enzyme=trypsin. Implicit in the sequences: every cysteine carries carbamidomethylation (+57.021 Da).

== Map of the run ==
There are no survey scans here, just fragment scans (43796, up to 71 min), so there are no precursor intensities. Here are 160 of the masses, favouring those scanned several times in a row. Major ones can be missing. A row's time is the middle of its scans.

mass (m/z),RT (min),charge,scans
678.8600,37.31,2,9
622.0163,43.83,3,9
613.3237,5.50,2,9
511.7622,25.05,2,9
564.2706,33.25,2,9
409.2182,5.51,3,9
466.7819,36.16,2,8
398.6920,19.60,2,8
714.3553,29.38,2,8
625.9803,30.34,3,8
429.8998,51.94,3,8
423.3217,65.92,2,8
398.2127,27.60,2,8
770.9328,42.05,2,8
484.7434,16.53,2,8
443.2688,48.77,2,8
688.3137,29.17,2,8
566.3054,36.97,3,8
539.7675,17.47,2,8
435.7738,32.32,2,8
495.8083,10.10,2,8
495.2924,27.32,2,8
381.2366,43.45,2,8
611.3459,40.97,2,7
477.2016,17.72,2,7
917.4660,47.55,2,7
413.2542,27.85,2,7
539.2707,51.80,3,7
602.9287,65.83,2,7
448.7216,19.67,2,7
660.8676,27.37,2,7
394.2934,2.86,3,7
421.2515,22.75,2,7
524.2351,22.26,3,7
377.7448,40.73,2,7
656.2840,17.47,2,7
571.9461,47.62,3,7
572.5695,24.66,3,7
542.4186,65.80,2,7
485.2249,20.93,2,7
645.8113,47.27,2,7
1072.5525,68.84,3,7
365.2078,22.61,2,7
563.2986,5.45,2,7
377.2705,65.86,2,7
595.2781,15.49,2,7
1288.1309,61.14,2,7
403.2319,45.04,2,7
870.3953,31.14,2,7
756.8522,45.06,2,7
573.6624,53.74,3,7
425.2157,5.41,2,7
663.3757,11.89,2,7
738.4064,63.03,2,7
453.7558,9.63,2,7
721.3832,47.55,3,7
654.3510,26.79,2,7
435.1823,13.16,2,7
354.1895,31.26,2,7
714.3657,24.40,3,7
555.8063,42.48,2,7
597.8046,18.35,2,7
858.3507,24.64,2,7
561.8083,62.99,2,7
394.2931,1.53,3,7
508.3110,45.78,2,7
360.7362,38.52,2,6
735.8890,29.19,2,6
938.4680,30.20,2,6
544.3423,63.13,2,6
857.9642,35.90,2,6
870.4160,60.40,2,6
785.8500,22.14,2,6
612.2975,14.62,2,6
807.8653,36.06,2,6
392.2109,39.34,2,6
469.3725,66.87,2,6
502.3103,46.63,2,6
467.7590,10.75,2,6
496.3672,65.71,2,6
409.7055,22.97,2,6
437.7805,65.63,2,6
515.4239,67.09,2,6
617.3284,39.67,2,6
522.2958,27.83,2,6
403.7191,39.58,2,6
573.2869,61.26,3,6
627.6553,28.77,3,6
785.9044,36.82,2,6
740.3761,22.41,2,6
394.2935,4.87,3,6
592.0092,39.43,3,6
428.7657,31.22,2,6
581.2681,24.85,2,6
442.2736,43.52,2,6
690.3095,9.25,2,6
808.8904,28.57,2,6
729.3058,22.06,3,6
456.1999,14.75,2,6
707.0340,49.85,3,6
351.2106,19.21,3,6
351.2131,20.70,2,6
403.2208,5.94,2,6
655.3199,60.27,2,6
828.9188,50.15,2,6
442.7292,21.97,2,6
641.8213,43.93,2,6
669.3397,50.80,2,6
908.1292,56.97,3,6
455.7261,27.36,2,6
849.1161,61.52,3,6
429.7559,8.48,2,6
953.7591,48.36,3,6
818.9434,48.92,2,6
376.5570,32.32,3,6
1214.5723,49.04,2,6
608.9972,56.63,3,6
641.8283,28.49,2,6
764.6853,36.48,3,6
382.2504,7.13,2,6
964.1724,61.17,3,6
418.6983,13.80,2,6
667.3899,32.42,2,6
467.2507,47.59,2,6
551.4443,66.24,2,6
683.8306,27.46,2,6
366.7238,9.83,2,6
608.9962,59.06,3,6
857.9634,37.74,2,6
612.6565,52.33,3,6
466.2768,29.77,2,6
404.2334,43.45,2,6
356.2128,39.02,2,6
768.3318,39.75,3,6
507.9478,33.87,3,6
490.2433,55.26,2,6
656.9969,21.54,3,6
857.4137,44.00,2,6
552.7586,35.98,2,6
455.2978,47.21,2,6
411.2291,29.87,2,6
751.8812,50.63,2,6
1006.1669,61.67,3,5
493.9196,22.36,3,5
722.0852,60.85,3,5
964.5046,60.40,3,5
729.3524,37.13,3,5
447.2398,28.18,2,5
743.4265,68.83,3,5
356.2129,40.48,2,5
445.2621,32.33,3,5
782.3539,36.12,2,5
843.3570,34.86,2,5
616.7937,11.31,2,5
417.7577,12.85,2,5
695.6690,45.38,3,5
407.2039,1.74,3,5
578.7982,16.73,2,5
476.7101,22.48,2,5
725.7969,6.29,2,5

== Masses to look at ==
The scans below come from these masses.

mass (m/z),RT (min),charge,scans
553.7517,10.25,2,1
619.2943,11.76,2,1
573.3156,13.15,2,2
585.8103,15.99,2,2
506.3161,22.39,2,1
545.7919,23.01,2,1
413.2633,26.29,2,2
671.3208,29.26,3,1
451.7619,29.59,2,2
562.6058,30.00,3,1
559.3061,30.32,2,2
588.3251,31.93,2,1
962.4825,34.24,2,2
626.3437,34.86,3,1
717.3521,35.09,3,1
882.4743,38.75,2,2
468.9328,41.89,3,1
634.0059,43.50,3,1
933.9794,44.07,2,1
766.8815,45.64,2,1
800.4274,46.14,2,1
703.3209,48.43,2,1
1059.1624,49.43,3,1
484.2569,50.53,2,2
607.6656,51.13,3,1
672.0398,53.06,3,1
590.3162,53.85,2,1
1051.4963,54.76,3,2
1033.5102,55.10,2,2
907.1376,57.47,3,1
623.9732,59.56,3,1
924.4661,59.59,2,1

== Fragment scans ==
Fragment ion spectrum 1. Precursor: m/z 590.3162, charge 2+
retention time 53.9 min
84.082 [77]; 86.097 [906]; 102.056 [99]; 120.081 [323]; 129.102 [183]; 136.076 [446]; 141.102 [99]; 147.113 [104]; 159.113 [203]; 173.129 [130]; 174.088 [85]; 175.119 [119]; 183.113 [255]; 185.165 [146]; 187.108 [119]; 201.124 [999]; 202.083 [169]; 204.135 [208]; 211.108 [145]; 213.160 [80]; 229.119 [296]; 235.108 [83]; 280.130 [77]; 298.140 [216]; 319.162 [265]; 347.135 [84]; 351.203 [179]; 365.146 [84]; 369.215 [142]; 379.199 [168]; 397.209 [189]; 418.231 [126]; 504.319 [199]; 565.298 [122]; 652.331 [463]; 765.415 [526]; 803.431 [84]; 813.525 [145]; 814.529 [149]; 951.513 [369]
Leading candidate: EVSVLSFVDGK
Est. probability: 0.99
Labelled peaks: immonium K-NH3 at 84.082, immonium L/I at 86.097, a(1) at 102.056, immonium F at 120.081, y(1)-H2O at 129.102, y(1) at 147.113, int(VL-CO) at 185.165, y(2)-NH3 at 187.108, a(2) at 201.124, y(2) at 204.135, b(2)-H2O at 211.108, int(VL) at 213.160, b(2) at 229.119, int(SF) at 235.108, b(3)-H2O at 298.140, y(3) at 319.162, b(4)-H2O at 397.209, y(4) at 418.231, y(5) at 565.298, y(6) at 652.331, y(7) at 765.415, y(9) at 951.513

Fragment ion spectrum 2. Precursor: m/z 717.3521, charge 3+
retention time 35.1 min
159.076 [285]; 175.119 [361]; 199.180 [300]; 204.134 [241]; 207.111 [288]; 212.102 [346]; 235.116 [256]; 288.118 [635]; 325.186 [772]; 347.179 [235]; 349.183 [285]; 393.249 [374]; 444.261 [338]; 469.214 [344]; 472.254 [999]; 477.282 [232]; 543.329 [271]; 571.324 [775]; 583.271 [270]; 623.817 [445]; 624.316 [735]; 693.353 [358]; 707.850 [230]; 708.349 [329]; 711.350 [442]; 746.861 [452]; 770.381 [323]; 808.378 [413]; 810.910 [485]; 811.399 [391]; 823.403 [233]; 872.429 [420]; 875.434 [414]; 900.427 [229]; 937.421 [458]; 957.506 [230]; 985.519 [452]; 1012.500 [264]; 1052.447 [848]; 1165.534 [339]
Leading candidate: TGELEKVDILDEDSEKSSR
Est. probability: 0.99
Labelled peaks: b(2) at 159.076, y(1) at 175.119, b(3) at 288.118, y(6)^2 at 347.179, y(3) at 349.183, y(8)^2 at 469.214, y(4) at 477.282, y(10)^2 at 583.271, y(6) at 693.353, p-H2O^3 at 711.350, y(13)^2 at 746.861, y(7) at 808.378, y(14)^2 at 810.910, b(8) at 872.429, y(15)^2 at 875.434, y(8) at 937.421, b(9) at 985.519, y(9) at 1052.447, y(10) at 1165.534

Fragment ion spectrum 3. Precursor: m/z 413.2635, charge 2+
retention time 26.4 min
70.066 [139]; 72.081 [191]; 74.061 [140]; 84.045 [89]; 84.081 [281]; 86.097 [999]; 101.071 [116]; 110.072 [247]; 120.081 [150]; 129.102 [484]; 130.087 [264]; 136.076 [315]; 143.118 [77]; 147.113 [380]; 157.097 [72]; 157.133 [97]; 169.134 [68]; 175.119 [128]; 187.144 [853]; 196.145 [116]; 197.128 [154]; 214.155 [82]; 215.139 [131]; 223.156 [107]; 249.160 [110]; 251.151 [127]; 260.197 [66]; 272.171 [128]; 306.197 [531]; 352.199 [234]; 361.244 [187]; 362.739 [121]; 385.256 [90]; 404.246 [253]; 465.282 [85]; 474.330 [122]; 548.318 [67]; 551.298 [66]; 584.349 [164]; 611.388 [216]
Leading candidate: TIHITLK
Est. probability: 0.50
Other possibilities: TLHITLK (prob. 0.50)
Leucine and isoleucine cannot be told apart here.
Labelled peaks for the first candidate: a(1) at 74.061, immonium K-NH3 at 84.081, immonium L/I at 86.097, immonium H at 110.072, y(1)-H2O at 129.102, y(1)-NH3 at 130.087, y(1) at 147.113, a(2) at 187.144, b(2)-H2O at 197.128, b(2) at 215.139, int(IH-CO) at 223.156, int(IH) at 251.151, y(2) at 260.197, y(5)^2 at 306.197, b(3) at 352.199, y(3) at 361.244, y(6)^2 at 362.739, b(4) at 465.282, y(4) at 474.330, b(5)-H2O at 548.318, y(5) at 611.388

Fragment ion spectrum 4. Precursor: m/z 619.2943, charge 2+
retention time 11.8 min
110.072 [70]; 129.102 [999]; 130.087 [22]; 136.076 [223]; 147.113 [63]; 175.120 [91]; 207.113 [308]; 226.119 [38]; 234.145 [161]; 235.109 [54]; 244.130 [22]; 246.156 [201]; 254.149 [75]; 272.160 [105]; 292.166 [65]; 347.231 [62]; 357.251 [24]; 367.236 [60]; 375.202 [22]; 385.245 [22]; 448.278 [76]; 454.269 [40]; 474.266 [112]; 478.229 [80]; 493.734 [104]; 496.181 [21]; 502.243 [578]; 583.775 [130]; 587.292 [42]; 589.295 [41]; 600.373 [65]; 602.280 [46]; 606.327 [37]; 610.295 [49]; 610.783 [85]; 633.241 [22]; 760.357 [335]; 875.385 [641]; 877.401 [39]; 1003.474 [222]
Leading candidate: AYKDGNDVEAR
Est. probability: 0.99
Labelled peaks: immonium Y at 136.076, y(1) at 175.120, a(2) at 207.113, b(2) at 235.109, int(KD) at 244.130, y(2) at 246.156, int(YK) at 292.166, y(3) at 375.202, y(4) at 474.266, b(4) at 478.229, y(9)-NH3^2 at 493.734, y(9)^2 at 502.243, y(10)^2 at 583.775, y(5) at 589.295, p-NH3^2 at 610.783, y(7) at 760.357, y(8) at 875.385, y(9) at 1003.474

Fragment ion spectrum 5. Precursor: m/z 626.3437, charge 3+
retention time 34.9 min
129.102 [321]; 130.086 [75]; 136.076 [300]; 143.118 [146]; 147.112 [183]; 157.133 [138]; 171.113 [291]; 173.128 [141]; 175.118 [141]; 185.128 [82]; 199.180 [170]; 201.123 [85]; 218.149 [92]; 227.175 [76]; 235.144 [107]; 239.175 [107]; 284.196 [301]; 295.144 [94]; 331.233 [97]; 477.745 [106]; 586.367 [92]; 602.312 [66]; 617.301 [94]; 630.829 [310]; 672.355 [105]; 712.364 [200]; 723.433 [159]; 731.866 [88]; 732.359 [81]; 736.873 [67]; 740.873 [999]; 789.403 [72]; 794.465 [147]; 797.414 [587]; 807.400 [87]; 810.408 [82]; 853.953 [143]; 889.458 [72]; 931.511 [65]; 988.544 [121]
Leading candidate: VAIIGYGSQGHAHALNLR
Est. probability: 0.50
Other possibilities: VAILGYGSQGHAHALNLR (prob. 0.50)
Leucine and isoleucine cannot be told apart here.
Labelled peaks for the first candidate: immonium Y at 136.076, a(2) at 143.118, int(AI-CO) at 157.133, b(2) at 171.113, y(1) at 175.118, int(AI) at 185.128, int(II-CO) at 199.180, int(II) at 227.175, b(3) at 284.196, y(5) at 586.367, y(11)^2 at 602.312, y(12)^2 at 630.829, y(13)^2 at 712.364, y(6) at 723.433, y(14)-H2O^2 at 731.866, y(14)-NH3^2 at 732.359, y(14)^2 at 740.873, y(7) at 794.465, y(15)^2 at 797.414, y(16)^2 at 853.953, y(8) at 931.511, y(9) at 988.544

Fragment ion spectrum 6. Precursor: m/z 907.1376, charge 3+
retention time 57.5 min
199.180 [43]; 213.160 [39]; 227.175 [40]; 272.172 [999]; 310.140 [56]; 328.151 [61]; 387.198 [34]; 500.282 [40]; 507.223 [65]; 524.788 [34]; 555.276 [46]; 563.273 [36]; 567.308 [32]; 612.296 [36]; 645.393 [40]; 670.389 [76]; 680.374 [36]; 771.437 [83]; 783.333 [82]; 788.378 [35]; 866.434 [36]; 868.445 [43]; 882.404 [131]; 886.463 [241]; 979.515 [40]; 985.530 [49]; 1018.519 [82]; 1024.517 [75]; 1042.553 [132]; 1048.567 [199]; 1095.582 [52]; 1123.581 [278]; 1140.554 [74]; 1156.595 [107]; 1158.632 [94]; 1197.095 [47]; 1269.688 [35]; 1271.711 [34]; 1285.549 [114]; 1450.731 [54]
Leading candidate: KIPFFDFEVPTELNGVDTGILDPR
Est. probability: 0.99
Labelled peaks: int(IL-CO) at 199.180, int(IL) at 227.175, y(2) at 272.172, int(PTE-H2O) at 310.140, int(PTE) at 328.151, y(3) at 387.198, y(4) at 500.282, int(PFFD) at 507.223, int(PTELN) at 555.276, int(PTELNG) at 612.296, y(6) at 670.389, y(7) at 771.437, int(PFFDFE) at 783.333, y(8)-H2O at 868.445, y(8) at 886.463, y(9) at 985.530, b(8) at 1024.517, y(10) at 1042.553, a(9) at 1095.582, b(9) at 1123.581, y(11) at 1156.595, y(12) at 1269.688, b(12) at 1450.731

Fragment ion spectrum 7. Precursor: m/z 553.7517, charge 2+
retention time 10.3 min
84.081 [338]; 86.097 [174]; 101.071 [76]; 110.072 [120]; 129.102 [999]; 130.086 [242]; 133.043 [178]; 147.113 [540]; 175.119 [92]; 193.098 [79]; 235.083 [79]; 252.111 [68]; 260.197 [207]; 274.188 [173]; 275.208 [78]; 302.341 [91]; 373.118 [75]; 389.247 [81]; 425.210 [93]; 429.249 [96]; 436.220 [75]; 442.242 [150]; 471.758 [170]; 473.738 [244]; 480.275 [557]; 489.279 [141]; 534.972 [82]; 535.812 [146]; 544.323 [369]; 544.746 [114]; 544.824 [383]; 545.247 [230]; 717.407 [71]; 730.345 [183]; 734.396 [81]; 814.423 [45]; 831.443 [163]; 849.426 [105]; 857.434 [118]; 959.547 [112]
Leading candidate: CPDCGKEIK
Est. probability: 0.65
Other possibilities: CPDCGKELK (prob. 0.30)
Leucine and isoleucine cannot be told apart here.
Labelled peaks for the first candidate: immonium K-NH3 at 84.081, immonium L/I at 86.097, y(1)-H2O at 129.102, y(1)-NH3 at 130.086, a(1) at 133.043, y(1) at 147.113, y(2) at 260.197, b(3) at 373.118, y(3) at 389.247, y(7)^2 at 425.210, y(8)^2 at 473.738, p-H2O^2 at 544.746, p-NH3^2 at 545.247, y(6) at 734.396, y(7) at 849.426

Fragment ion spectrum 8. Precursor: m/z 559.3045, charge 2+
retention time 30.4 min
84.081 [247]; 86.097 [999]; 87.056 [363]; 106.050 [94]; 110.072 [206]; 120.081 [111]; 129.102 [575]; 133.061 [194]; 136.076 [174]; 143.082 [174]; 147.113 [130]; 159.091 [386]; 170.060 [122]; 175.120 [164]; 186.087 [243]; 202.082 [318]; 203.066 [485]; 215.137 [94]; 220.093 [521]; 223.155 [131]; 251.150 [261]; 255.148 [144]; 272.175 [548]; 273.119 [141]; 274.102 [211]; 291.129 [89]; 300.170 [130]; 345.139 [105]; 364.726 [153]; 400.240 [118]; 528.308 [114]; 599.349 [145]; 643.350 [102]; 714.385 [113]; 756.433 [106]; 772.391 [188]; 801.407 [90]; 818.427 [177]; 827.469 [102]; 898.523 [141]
Leading candidate: WIKNTIAANS
Est. probability: 0.99
Labelled peaks: immonium K-NH3 at 84.081, immonium L/I at 86.097, immonium N at 87.056, y(1) at 106.050, int(AA) at 143.082, immonium W at 159.091, int(AN) at 186.087, y(2)-H2O at 202.082, y(2)-NH3 at 203.066, int(TI) at 215.137, y(2) at 220.093, a(2) at 272.175, y(3)-H2O at 273.119, y(3)-NH3 at 274.102, y(3) at 291.129, b(2) at 300.170, y(4)-NH3 at 345.139, b(5) at 643.350, b(6) at 756.433, y(8)-NH3 at 801.407, y(8) at 818.427, b(7) at 827.469, b(8) at 898.523

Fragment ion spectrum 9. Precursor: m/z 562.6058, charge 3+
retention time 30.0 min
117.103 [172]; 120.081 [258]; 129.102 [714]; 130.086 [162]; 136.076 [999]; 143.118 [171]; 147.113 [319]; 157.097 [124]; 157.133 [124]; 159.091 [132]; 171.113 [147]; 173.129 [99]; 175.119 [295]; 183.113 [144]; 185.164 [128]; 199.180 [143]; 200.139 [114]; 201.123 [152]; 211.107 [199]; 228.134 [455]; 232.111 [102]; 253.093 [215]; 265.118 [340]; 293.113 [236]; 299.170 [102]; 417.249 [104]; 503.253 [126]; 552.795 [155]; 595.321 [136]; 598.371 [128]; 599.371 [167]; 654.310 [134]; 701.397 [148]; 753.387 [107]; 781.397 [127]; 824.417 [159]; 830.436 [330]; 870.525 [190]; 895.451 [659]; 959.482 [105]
Leading candidate: KGEEVTEMWYEKR isolated at M+1
Est. probability: 0.75
Other possibilities: something unlisted (prob. 0.25)
Labelled peaks: immonium Y at 136.076, immonium W at 159.091, y(1) at 175.119, y(4) at 595.321, y(5) at 781.397

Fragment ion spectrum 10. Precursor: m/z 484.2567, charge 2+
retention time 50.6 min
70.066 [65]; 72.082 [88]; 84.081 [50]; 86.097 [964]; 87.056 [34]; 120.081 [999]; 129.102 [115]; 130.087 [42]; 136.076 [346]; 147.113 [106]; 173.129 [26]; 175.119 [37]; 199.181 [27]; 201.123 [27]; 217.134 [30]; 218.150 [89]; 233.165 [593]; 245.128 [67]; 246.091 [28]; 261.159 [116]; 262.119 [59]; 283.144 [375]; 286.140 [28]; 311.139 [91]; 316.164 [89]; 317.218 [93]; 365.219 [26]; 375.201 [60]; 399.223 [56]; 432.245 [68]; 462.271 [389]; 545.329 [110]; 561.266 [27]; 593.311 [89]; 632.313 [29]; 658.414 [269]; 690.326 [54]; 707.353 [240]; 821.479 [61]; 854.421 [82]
Leading candidate: LFNMPFAK
Est. probability: 0.99
Labelled peaks: immonium P at 70.066, immonium K-NH3 at 84.081, immonium L/I at 86.097, immonium N at 87.056, immonium F at 120.081, y(1)-H2O at 129.102, y(1)-NH3 at 130.087, y(1) at 147.113, y(2)-NH3 at 201.123, int(PF-CO) at 217.134, y(2) at 218.150, a(2) at 233.165, int(PF) at 245.128, int(NM) at 246.091, b(2) at 261.159, int(FN) at 262.119, int(PFA) at 316.164, y(3) at 365.219, b(3) at 375.201, y(4) at 462.271, y(5) at 593.311, y(6)-NH3 at 690.326, y(6) at 707.353, y(7) at 854.421

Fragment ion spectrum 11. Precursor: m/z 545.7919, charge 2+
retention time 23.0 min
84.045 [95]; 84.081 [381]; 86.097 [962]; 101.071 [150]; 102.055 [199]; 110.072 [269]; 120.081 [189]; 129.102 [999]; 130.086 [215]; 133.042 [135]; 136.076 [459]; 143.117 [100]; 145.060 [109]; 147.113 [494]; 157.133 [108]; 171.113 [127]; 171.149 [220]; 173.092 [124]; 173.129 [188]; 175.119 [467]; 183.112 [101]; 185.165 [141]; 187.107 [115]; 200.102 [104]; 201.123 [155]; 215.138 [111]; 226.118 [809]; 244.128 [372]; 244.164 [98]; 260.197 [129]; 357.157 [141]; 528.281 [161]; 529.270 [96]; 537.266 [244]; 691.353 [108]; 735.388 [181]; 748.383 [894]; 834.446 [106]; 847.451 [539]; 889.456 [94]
Leading candidate: GSVVGNSTELK
Est. probability: 0.95
Labelled peaks: immonium E-H2O at 84.045, immonium K-NH3 at 84.081, immonium L/I at 86.097, immonium E at 102.055, y(1)-H2O at 129.102, y(1)-NH3 at 130.086, b(2) at 145.060, y(1) at 147.113, int(SV) at 187.107, b(3)-H2O at 226.118, b(3) at 244.128, y(2) at 260.197, y(7) at 748.383, y(8) at 847.451

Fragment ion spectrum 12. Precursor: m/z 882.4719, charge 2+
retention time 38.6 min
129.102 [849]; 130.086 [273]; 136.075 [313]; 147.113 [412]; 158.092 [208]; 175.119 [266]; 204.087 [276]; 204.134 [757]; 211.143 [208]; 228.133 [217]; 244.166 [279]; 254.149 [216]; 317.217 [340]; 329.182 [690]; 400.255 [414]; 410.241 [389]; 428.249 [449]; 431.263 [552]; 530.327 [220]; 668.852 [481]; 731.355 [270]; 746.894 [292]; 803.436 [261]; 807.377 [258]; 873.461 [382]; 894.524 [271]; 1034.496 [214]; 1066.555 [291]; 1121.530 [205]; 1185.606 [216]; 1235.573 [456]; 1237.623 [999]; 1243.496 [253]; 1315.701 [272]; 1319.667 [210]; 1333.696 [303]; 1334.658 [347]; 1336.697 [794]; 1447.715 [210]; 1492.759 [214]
Leading candidate: ASIGVVGNGDHNLVNIGK
Est. probability: 0.99
Labelled peaks: y(1)-H2O at 129.102, y(1)-NH3 at 130.086, y(1) at 147.113, y(2) at 204.134, int(NL) at 228.133, a(3) at 244.166, b(3)-H2O at 254.149, y(3) at 317.217, b(4) at 329.182, a(5) at 400.255, b(5)-H2O at 410.241, b(5) at 428.249, y(4) at 431.263, y(5) at 530.327, y(13)^2 at 668.852, y(15)^2 at 746.894, y(16)^2 at 803.436, p-H2O^2 at 873.461, y(8) at 894.524, y(10) at 1066.555, b(12) at 1121.530, y(12) at 1237.623, y(13)-NH3 at 1319.667, b(14) at 1333.696, y(13) at 1336.697, b(15) at 1447.715, y(15) at 1492.759

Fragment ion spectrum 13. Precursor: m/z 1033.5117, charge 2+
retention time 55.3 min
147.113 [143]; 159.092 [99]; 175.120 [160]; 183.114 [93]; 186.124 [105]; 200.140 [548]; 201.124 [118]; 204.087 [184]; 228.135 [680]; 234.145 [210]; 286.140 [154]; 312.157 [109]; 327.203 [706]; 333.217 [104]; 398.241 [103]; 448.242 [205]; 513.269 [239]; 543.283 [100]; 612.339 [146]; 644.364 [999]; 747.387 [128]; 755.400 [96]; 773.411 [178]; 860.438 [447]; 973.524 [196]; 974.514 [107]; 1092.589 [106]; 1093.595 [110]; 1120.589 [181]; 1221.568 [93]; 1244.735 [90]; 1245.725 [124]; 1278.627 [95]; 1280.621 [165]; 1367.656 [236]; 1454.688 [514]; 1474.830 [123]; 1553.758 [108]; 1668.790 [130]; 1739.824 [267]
Leading candidate: NLVADVSSCFLSEPVDVSK
Est. probability: 0.99
Labelled peaks: y(1) at 147.113, int(LS-H2O) at 183.114, a(2) at 200.140, int(LS) at 201.124, b(2) at 228.135, y(2) at 234.145, int(VAD) at 286.140, int(PVD) at 312.157, b(3) at 327.203, y(3) at 333.217, b(4) at 398.241, y(4) at 448.242, b(5) at 513.269, b(6) at 612.339, y(6) at 644.364, y(7)-H2O at 755.400, y(7) at 773.411, y(8) at 860.438, y(9) at 973.524, y(10) at 1120.589, y(11) at 1280.621, y(12) at 1367.656, y(13) at 1454.688, y(14) at 1553.758, y(15) at 1668.790, y(16) at 1739.824

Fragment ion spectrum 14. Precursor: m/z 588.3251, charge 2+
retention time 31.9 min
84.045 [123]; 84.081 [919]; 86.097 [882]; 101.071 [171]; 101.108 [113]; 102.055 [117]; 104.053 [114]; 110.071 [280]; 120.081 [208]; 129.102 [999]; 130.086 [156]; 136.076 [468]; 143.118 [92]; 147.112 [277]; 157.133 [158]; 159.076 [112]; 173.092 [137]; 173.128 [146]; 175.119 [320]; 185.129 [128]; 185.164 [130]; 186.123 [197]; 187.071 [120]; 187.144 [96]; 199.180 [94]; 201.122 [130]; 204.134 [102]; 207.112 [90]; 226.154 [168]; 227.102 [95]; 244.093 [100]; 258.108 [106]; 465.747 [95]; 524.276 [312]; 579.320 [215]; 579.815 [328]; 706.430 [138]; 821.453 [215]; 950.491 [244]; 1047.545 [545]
Leading candidate: KPEDFVTIAR
Est. probability: 0.99
Labelled peaks: immonium E-H2O at 84.045, immonium K-NH3 at 84.081, immonium L/I at 86.097, a(1) at 101.108, immonium E at 102.055, immonium F at 120.081, int(IA-CO) at 157.133, int(VT-CO) at 173.128, y(1) at 175.119, int(IA) at 185.129, int(VT) at 201.122, b(2) at 226.154, int(PE) at 227.102, b(8)^2 at 465.747, y(9)^2 at 524.276, p-H2O^2 at 579.320, p-NH3^2 at 579.815, y(6) at 706.430, y(7) at 821.453, y(8) at 950.491, y(9) at 1047.545

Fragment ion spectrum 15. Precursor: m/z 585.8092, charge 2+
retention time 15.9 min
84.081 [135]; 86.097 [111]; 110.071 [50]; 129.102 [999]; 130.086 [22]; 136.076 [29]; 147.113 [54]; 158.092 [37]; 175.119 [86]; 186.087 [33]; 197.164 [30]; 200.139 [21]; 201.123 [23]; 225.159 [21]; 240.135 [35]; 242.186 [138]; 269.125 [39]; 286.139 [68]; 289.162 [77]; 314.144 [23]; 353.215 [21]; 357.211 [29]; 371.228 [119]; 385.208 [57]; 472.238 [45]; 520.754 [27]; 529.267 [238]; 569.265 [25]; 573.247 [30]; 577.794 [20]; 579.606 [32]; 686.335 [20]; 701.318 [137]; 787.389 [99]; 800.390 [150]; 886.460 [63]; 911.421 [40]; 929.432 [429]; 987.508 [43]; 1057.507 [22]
Leading candidate: IKEVDPAENR
Est. probability: 0.99
Labelled peaks: immonium K-NH3 at 84.081, immonium L/I at 86.097, y(1)-NH3 at 158.092, y(1) at 175.119, b(2)-NH3 at 225.159, b(2) at 242.186, y(2) at 289.162, b(3)-H2O at 353.215, int(KEV) at 357.211, b(3) at 371.228, int(KEVD) at 472.238, y(9)-NH3^2 at 520.754, y(9)^2 at 529.267, y(5)-NH3 at 569.265, y(6) at 701.318, y(7) at 800.390, y(8)-H2O at 911.421, y(8) at 929.432

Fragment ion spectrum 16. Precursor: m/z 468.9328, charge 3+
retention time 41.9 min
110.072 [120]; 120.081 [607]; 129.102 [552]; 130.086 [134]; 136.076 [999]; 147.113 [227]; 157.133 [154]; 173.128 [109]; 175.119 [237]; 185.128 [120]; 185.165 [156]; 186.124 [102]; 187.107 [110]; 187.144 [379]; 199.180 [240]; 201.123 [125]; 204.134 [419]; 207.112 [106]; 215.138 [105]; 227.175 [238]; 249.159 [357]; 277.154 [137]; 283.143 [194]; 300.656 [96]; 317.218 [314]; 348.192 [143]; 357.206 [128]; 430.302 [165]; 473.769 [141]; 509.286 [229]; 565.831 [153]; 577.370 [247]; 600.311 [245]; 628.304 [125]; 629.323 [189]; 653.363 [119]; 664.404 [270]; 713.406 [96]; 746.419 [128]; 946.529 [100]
Leading candidate: VDKNGNLSFLIGK
Est. probability: 0.99
Labelled peaks: immonium F at 120.081, y(1)-H2O at 129.102, y(1)-NH3 at 130.086, y(1) at 147.113, y(2)-H2O at 186.124, a(2) at 187.107, y(2) at 204.134, y(3) at 317.218, int(LSF) at 348.192, y(4) at 430.302, y(5) at 577.370, a(6) at 600.311, b(6) at 628.304, y(12)^2 at 653.363, y(6) at 664.404

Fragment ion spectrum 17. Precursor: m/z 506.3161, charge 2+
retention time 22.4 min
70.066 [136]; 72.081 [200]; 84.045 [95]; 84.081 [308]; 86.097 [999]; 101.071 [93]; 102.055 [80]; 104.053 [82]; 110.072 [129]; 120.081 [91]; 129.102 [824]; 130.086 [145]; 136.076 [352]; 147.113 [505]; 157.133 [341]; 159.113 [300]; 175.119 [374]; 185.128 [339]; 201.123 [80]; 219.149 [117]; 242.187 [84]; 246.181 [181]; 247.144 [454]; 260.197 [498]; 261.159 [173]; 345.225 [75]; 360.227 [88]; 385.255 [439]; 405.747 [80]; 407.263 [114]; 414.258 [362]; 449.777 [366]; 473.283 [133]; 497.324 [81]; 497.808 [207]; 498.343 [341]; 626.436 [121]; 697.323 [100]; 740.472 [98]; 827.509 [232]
Leading candidate: IASILEPLR
Est. probability: 0.35
Other possibilities: something unlisted (prob. 0.65)
Labelled peaks: immonium P at 70.066, immonium E-H2O at 84.045, immonium L/I at 86.097, immonium E at 102.055, a(2) at 157.133, y(1) at 175.119, b(2) at 185.128, int(SI) at 201.123, y(3) at 385.255, y(7)-NH3^2 at 405.747, y(7)^2 at 414.258, y(8)^2 at 449.777, p-NH3^2 at 497.808, y(6) at 740.472, y(7) at 827.509

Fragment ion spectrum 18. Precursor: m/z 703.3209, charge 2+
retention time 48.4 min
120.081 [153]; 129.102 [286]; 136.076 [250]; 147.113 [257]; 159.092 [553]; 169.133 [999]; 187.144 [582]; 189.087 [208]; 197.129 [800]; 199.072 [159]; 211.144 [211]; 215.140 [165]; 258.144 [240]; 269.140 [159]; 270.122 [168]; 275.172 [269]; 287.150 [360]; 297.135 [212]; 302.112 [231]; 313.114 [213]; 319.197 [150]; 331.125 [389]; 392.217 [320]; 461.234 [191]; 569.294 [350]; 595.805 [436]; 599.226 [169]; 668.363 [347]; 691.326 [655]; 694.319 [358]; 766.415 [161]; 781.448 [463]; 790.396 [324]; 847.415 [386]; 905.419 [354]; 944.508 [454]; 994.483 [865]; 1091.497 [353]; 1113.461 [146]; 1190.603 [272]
Leading candidate: QWWDVTEADQK
Est. probability: 0.99
Labelled peaks: y(1)-H2O at 129.102, y(1) at 147.113, immonium W at 159.092, y(2)-NH3 at 258.144, y(2) at 275.172, a(2) at 287.150, b(2)-H2O at 297.135, y(4) at 461.234, b(4)-NH3 at 599.226, y(6) at 691.326, p-H2O^2 at 694.319, y(7) at 790.396, y(8) at 905.419, y(9) at 1091.497, b(9)-H2O at 1113.461

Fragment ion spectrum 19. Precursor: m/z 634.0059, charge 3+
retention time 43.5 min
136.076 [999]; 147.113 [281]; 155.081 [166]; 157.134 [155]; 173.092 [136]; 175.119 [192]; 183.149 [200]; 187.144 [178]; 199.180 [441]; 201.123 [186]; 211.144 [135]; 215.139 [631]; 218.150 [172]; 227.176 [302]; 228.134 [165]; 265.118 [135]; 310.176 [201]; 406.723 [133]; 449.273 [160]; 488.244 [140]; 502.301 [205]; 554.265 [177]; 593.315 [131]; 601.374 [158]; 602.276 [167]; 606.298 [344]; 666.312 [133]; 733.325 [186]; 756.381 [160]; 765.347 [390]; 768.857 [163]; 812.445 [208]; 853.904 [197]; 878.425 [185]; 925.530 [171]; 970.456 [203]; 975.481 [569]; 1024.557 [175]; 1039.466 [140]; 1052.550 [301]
Leading candidate: FKTHLANLPIYYEYK
Est. probability: 0.99
Labelled peaks: immonium Y at 136.076, y(1) at 147.113, y(2) at 310.176, b(7)^2 at 406.723, y(7)^2 at 488.244, y(4) at 602.276, int(PIYYE) at 666.312, y(5) at 765.347, b(7) at 812.445, y(6) at 878.425, b(8) at 925.530, y(7) at 975.481

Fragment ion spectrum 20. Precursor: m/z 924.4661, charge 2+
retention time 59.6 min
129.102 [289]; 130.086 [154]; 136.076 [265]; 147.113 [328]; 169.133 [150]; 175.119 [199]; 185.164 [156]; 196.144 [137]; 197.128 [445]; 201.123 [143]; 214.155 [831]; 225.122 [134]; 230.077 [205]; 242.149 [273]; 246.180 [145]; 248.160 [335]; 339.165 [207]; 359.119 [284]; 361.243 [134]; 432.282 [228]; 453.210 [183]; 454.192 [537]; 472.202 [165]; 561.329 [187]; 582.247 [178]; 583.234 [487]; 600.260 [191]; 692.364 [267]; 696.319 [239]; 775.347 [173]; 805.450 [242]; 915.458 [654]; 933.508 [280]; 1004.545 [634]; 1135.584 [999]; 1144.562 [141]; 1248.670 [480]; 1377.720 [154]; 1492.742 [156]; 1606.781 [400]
Leading candidate: QINDEIMAQIMEAITK
Est. probability: 0.99
Labelled peaks: y(1)-H2O at 129.102, y(1)-NH3 at 130.086, y(1) at 147.113, a(2) at 214.155, b(2)-NH3 at 225.122, int(ND) at 230.077, b(2) at 242.149, y(2) at 248.160, b(3)-NH3 at 339.165, int(NDE) at 359.119, y(3) at 361.243, y(4) at 432.282, b(4)-H2O at 453.210, b(4)-NH3 at 454.192, int(INDE) at 472.202, y(5) at 561.329, b(5)-H2O at 582.247, b(5)-NH3 at 583.234, b(5) at 600.260, y(6) at 692.364, b(6)-NH3 at 696.319, y(7) at 805.450, p-H2O^2 at 915.458, y(8) at 933.508, y(9) at 1004.545, y(10) at 1135.584, y(11) at 1248.670, y(12) at 1377.720, y(13) at 1492.742, y(14) at 1606.781

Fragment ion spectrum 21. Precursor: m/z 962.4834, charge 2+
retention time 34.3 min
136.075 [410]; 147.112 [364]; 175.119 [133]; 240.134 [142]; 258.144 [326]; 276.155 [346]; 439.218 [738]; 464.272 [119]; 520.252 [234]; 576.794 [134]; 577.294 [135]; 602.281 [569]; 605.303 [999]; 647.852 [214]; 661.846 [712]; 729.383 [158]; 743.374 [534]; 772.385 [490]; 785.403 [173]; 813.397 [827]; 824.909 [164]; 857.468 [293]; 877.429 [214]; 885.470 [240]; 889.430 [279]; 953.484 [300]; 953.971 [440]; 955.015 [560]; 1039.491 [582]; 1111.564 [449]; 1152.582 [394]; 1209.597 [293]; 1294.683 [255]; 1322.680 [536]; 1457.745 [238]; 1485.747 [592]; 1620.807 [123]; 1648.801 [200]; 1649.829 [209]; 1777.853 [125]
Leading candidate: VAHREGYPEIGLYYEK
Est. probability: 0.99
Labelled peaks: immonium Y at 136.075, y(1) at 147.112, y(2)-H2O at 258.144, y(2) at 276.155, y(3) at 439.218, b(4) at 464.272, b(9)^2 at 520.252, b(10)^2 at 576.794, b(10)^2 iso1 at 577.294, y(4) at 602.281, b(11)^2 at 605.303, b(12)^2 at 661.846, b(13)^2 at 743.374, y(6) at 772.385, a(7) at 785.403, b(7) at 813.397, b(14)^2 at 824.909, y(14)^2 at 877.429, y(7) at 885.470, b(15)^2 at 889.430, p-H2O^2 at 953.484, p-NH3^2 at 953.971, b(9) at 1039.491, y(9) at 1111.564, b(10) at 1152.582, b(11) at 1209.597, a(12) at 1294.683, b(12) at 1322.680, a(13) at 1457.745, b(13) at 1485.747, a(14) at 1620.807, b(14) at 1648.801, b(15) at 1777.853

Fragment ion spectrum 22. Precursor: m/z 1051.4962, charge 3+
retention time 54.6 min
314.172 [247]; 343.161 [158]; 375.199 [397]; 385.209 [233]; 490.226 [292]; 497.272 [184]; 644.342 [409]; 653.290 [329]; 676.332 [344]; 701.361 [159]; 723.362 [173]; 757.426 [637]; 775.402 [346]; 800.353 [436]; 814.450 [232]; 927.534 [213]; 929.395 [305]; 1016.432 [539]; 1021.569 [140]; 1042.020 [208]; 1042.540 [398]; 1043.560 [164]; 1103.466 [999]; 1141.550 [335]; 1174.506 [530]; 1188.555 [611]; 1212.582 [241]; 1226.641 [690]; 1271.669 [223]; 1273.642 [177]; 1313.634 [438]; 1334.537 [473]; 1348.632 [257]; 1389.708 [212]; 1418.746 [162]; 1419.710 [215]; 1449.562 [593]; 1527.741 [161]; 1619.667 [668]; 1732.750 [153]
Leading candidate: AIEAAGYVPGKDVFIGLDCASSEFYDAER isolated at M+2
Est. probability: 0.99
Labelled peaks: b(3) at 314.172, y(3) at 375.199, b(4) at 385.209, y(4) at 490.226, int(PGKDV) at 497.272, int(PGKDVF) at 644.342, y(5) at 653.290, b(7) at 676.332, b(14)-NH3^2 at 701.361, b(8) at 775.402, y(6) at 800.353, y(7) at 929.395, y(8) at 1016.432, y(9) at 1103.466, y(10) at 1174.506, y(21)^2 at 1188.555, b(13) at 1271.669, y(11) at 1334.537, b(14) at 1418.746, y(12) at 1449.562, y(14) at 1619.667, y(15) at 1732.750

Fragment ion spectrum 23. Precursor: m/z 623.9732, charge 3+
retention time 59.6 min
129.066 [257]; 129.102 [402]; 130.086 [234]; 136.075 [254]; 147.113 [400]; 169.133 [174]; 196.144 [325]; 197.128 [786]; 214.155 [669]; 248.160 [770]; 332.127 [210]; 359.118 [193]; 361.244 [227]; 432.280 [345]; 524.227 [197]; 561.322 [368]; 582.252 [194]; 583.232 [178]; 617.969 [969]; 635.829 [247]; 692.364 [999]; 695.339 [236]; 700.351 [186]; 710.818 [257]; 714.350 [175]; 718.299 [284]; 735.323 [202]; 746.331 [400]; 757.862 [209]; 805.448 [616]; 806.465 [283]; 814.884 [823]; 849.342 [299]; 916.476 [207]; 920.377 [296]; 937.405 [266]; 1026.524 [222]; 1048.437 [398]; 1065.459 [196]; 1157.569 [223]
Leading candidate: none found

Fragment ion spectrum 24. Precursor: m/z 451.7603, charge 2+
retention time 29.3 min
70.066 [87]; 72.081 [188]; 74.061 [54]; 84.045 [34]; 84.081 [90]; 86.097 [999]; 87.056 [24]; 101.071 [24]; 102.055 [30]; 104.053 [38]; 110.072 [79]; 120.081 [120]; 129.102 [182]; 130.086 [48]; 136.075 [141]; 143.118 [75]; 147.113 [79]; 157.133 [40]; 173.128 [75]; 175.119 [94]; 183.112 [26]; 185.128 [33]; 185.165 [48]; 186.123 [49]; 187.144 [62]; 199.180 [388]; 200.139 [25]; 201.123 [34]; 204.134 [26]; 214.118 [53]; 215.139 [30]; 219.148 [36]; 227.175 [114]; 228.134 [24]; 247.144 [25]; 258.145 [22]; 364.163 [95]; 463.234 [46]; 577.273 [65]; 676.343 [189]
Leading candidate: IIVNVCGK
Est. probability: 0.95
Labelled peaks: immonium V at 72.081, immonium K-NH3 at 84.081, immonium L/I at 86.097, immonium N at 87.056, y(1)-H2O at 129.102, y(1)-NH3 at 130.086, y(1) at 147.113, y(2)-H2O at 186.123, a(2) at 199.180, y(2) at 204.134, int(VN) at 214.118, b(2) at 227.175, y(3) at 364.163, y(4) at 463.234, y(5) at 577.273, y(6) at 676.343

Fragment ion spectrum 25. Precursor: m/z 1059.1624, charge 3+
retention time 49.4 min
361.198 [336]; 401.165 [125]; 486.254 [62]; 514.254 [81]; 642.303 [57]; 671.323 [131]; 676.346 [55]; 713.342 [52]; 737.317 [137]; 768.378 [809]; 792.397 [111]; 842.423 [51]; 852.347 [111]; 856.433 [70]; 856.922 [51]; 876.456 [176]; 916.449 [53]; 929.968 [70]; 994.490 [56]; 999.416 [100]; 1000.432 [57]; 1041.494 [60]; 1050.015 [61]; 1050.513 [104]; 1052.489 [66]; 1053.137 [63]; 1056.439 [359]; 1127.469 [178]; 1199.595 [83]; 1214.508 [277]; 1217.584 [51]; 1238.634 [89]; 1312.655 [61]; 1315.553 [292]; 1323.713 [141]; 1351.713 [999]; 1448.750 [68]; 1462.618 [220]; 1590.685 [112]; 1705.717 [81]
Leading candidate: VADDIQAKKDDLGVDGAFTSAGFDSSSDWR isolated at M+2
Est. probability: 0.99
Labelled peaks: y(2) at 361.198, b(4) at 401.165, a(5) at 486.254, b(5) at 514.254, b(6) at 642.303, b(13)-H2O^2 at 676.346, b(7) at 713.342, y(6) at 737.317, b(15)^2 at 792.397, y(7) at 852.347, b(17)^2 at 856.433, b(18)^2 at 929.968, y(8) at 999.416, b(21)-H2O^2 at 1050.513, p-H2O^3 at 1052.489, y(9) at 1056.439, y(10) at 1127.469, b(11) at 1199.595, y(11) at 1214.508, b(12) at 1312.655, y(12) at 1315.553, y(13) at 1462.618, y(15) at 1590.685, y(16) at 1705.717

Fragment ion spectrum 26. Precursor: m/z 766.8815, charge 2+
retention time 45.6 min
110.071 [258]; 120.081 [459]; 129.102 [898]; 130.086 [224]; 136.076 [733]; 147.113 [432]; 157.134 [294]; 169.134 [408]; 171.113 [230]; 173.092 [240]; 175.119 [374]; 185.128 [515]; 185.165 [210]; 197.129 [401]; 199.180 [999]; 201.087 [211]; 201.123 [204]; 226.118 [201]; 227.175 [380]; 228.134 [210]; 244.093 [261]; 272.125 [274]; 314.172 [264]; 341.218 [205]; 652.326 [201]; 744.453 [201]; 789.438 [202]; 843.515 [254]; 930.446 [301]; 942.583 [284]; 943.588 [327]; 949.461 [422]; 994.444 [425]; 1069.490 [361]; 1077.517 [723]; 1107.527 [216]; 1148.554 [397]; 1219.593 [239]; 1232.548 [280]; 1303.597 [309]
Leading candidate: IAEAAGACAVMALER
Est. probability: 0.99
Labelled peaks: a(2) at 157.134, y(1) at 175.119, b(2) at 185.128, int(AEA) at 272.125, b(3) at 314.172, y(8) at 949.461, y(10) at 1077.517, y(11) at 1148.554, y(12) at 1219.593

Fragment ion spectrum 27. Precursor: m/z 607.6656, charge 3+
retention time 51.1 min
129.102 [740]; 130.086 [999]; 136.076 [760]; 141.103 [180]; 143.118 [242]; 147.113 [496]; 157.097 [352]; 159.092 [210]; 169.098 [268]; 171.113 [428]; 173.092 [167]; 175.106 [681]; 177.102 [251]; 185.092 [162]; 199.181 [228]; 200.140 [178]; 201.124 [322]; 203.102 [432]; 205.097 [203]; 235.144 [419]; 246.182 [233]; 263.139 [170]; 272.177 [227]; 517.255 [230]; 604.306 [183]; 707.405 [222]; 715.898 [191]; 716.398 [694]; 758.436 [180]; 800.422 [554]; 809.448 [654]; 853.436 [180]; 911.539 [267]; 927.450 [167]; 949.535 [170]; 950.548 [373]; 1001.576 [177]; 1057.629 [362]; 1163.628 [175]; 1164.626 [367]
Leading candidate: TTGFENIDELNKVLVK isolated at M+1
Est. probability: 0.90
Labelled peaks: y(1)-H2O at 129.102, y(1)-NH3 at 130.086, y(1) at 147.113, a(2) at 175.106, b(2)-H2O at 185.092, b(2) at 203.102, y(2) at 246.182, y(12)^2 at 707.405, y(14)^2 at 809.448, y(9) at 1057.629

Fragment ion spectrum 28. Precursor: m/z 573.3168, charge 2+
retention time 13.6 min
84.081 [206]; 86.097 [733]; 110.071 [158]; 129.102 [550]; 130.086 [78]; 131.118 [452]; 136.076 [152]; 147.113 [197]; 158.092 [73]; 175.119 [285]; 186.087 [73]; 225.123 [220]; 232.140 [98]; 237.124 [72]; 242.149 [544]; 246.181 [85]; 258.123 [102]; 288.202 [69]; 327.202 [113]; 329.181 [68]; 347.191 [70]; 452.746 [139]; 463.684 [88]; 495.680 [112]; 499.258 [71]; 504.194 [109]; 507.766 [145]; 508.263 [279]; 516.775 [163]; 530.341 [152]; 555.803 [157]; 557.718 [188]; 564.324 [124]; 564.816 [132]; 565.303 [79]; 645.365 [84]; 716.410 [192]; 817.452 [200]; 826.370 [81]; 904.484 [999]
Leading candidate: LQSTADNKLR
Est. probability: 0.99
Labelled peaks: immonium K-NH3 at 84.081, immonium L/I at 86.097, y(1)-NH3 at 158.092, y(1) at 175.119, b(2)-NH3 at 225.123, b(2) at 242.149, y(2) at 288.202, b(3) at 329.181, y(8)^2 at 452.746, y(9)-H2O^2 at 507.766, y(9)-NH3^2 at 508.263, y(9)^2 at 516.775, y(4) at 530.341, y(5) at 645.365, y(6) at 716.410, y(7) at 817.452, y(8) at 904.484

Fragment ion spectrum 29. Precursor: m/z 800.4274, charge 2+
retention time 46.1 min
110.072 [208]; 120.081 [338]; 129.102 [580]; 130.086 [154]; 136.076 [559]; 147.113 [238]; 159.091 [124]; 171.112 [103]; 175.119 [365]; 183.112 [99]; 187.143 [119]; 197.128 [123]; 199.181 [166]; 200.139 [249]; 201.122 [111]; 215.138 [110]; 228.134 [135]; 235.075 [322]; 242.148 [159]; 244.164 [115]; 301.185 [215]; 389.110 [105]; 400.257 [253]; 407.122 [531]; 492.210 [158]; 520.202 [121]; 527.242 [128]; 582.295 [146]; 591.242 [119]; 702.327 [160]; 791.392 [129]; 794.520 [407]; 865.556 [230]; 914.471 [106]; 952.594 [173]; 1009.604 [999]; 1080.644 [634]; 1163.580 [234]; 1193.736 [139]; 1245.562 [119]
Leading candidate: M[+15.9949]SGDLAGSAPIAIVGPK
Est. probability: 0.65
Other possibilities: M[+15.9949]SGDIAGSAPIAIVGPK (prob. 0.30)
Leucine and isoleucine cannot be told apart here.
Labelled peaks for the first candidate: y(1)-H2O at 129.102, y(1)-NH3 at 130.086, y(1) at 147.113, b(2) at 235.075, int(LAG) at 242.148, y(2) at 244.164, y(3) at 301.185, b(4)-H2O at 389.110, y(4) at 400.257, b(4) at 407.122, a(5) at 492.210, b(5) at 520.202, b(6) at 591.242, y(8) at 794.520, y(9) at 865.556, y(10) at 952.594, y(11) at 1009.604, y(12) at 1080.644, y(13) at 1193.736

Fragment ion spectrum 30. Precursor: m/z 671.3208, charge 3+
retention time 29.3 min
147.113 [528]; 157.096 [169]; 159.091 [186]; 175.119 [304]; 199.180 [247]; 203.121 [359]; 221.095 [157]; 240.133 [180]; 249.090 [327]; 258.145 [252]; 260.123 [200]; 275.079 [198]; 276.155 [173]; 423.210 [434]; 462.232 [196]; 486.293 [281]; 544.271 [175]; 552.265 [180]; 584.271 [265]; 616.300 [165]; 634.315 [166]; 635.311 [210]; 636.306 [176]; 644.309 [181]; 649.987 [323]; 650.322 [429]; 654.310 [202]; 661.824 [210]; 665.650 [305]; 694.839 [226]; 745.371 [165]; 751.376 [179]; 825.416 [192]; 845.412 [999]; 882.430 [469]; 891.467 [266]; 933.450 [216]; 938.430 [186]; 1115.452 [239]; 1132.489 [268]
Leading candidate: M[+15.9949]TDFIKKGDDPNTAWEK
Est. probability: 0.99
Labelled peaks: y(1) at 147.113, immonium W at 159.091, a(2) at 221.095, b(2) at 249.090, y(2)-H2O at 258.145, y(2) at 276.155, y(7)^2 at 423.210, y(3) at 462.232, b(10)^2 at 584.271, y(5)-H2O at 616.300, y(5) at 634.315, p-CH4SO^3 at 649.987, p-CH4SO^3 iso1 at 650.322, p-NH3^3 at 665.650, y(12)^2 at 694.839, y(13)^2 at 751.376, y(7) at 845.412, y(15)^2 at 882.430, y(10)-NH3 at 1115.452, y(10) at 1132.489

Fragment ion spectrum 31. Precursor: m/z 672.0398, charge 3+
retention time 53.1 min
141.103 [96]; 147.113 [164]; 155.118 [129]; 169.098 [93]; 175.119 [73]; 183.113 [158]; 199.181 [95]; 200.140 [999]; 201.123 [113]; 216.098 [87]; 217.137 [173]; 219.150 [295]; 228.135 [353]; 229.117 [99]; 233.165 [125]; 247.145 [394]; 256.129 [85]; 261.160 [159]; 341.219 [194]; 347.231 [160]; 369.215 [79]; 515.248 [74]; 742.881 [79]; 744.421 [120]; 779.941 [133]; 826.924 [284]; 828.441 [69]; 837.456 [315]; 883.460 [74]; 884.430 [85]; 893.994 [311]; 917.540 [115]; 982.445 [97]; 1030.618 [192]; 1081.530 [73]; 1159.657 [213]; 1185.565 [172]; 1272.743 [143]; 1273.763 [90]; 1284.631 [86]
Leading candidate: NLIDASQLELEDKVVSIK
Est. probability: 0.99
Labelled peaks: y(1) at 147.113, int(SI-H2O) at 183.113, a(2) at 200.140, int(SI) at 201.123, int(SQ) at 216.098, b(2) at 228.135, int(ID) at 229.117, b(3) at 341.219, y(3) at 347.231, y(13)^2 at 744.421, y(14)^2 at 779.941, y(15)-H2O^2 at 828.441, y(15)^2 at 837.456, y(16)^2 at 893.994, y(8) at 917.540, y(9) at 1030.618, y(10) at 1159.657, y(11) at 1272.743

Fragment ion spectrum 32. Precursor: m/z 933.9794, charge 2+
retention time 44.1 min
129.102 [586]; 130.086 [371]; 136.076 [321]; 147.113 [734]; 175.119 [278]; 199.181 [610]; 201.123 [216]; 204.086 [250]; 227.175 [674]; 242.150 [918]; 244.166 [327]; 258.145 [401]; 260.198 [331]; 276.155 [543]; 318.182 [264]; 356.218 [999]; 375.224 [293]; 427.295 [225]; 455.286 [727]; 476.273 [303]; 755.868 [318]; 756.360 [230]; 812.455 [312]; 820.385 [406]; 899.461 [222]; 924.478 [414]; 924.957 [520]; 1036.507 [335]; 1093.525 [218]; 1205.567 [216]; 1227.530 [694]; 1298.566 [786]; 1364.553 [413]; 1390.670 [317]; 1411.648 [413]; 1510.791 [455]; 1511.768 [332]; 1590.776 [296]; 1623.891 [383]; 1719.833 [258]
Leading candidate: IIEVYDMPDWKESLK isolated at M+1
Est. probability: 0.75
Other possibilities: something unlisted (prob. 0.25)
Labelled peaks: y(1)-H2O at 129.102, y(1)-NH3 at 130.086, immonium Y at 136.076, y(1) at 147.113, a(2) at 199.181, int(SL) at 201.123, b(2) at 227.175, int(KE) at 258.145, y(2) at 260.198, b(3) at 356.218, b(4) at 455.286, y(4) at 476.273, y(12)^2 at 755.868, y(13)^2 at 820.385, p-NH3^2 at 924.957, b(11) at 1390.670, y(11) at 1411.648, b(14) at 1719.833

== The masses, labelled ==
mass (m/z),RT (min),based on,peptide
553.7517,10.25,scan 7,CPDCGKEIK (I or L uncertain)
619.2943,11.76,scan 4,AYKDGNDVEAR
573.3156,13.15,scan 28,LQSTADNKLR
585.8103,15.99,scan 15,IKEVDPAENR
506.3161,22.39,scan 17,IASILEPLR (only a guess)
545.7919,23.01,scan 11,GSVVGNSTELK
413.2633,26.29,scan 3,TIHITLK (I or L uncertain)
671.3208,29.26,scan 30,M[+15.9949]TDFIKKGDDPNTAWEK
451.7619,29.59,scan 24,IIVNVCGK
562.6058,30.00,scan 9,KGEEVTEMWYEKR isolated at M+1 (uncertain)
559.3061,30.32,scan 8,WIKNTIAANS
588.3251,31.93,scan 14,KPEDFVTIAR
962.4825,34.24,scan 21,VAHREGYPEIGLYYEK
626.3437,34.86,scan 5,VAIIGYGSQGHAHALNLR (I or L uncertain)
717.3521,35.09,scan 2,TGELEKVDILDEDSEKSSR
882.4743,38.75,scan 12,ASIGVVGNGDHNLVNIGK
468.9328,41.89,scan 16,VDKNGNLSFLIGK
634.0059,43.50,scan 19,FKTHLANLPIYYEYK
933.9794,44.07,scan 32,IIEVYDMPDWKESLK isolated at M+1 (uncertain)
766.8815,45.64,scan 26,IAEAAGACAVMALER
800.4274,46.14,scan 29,M[+15.9949]SGDLAGSAPIAIVGPK (I or L uncertain)
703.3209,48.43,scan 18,QWWDVTEADQK
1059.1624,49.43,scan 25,VADDIQAKKDDLGVDGAFTSAGFDSSSDWR isolated at M+2
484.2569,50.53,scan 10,LFNMPFAK
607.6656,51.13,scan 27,TTGFENIDELNKVLVK isolated at M+1
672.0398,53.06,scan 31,NLIDASQLELEDKVVSIK
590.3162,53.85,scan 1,EVSVLSFVDGK
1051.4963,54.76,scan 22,AIEAAGYVPGKDVFIGLDCASSEFYDAER isolated at M+2
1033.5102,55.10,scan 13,NLVADVSSCFLSEPVDVSK
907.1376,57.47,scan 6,KIPFFDFEVPTELNGVDTGILDPR
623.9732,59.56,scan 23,unknown
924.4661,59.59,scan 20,QINDEIMAQIMEAITK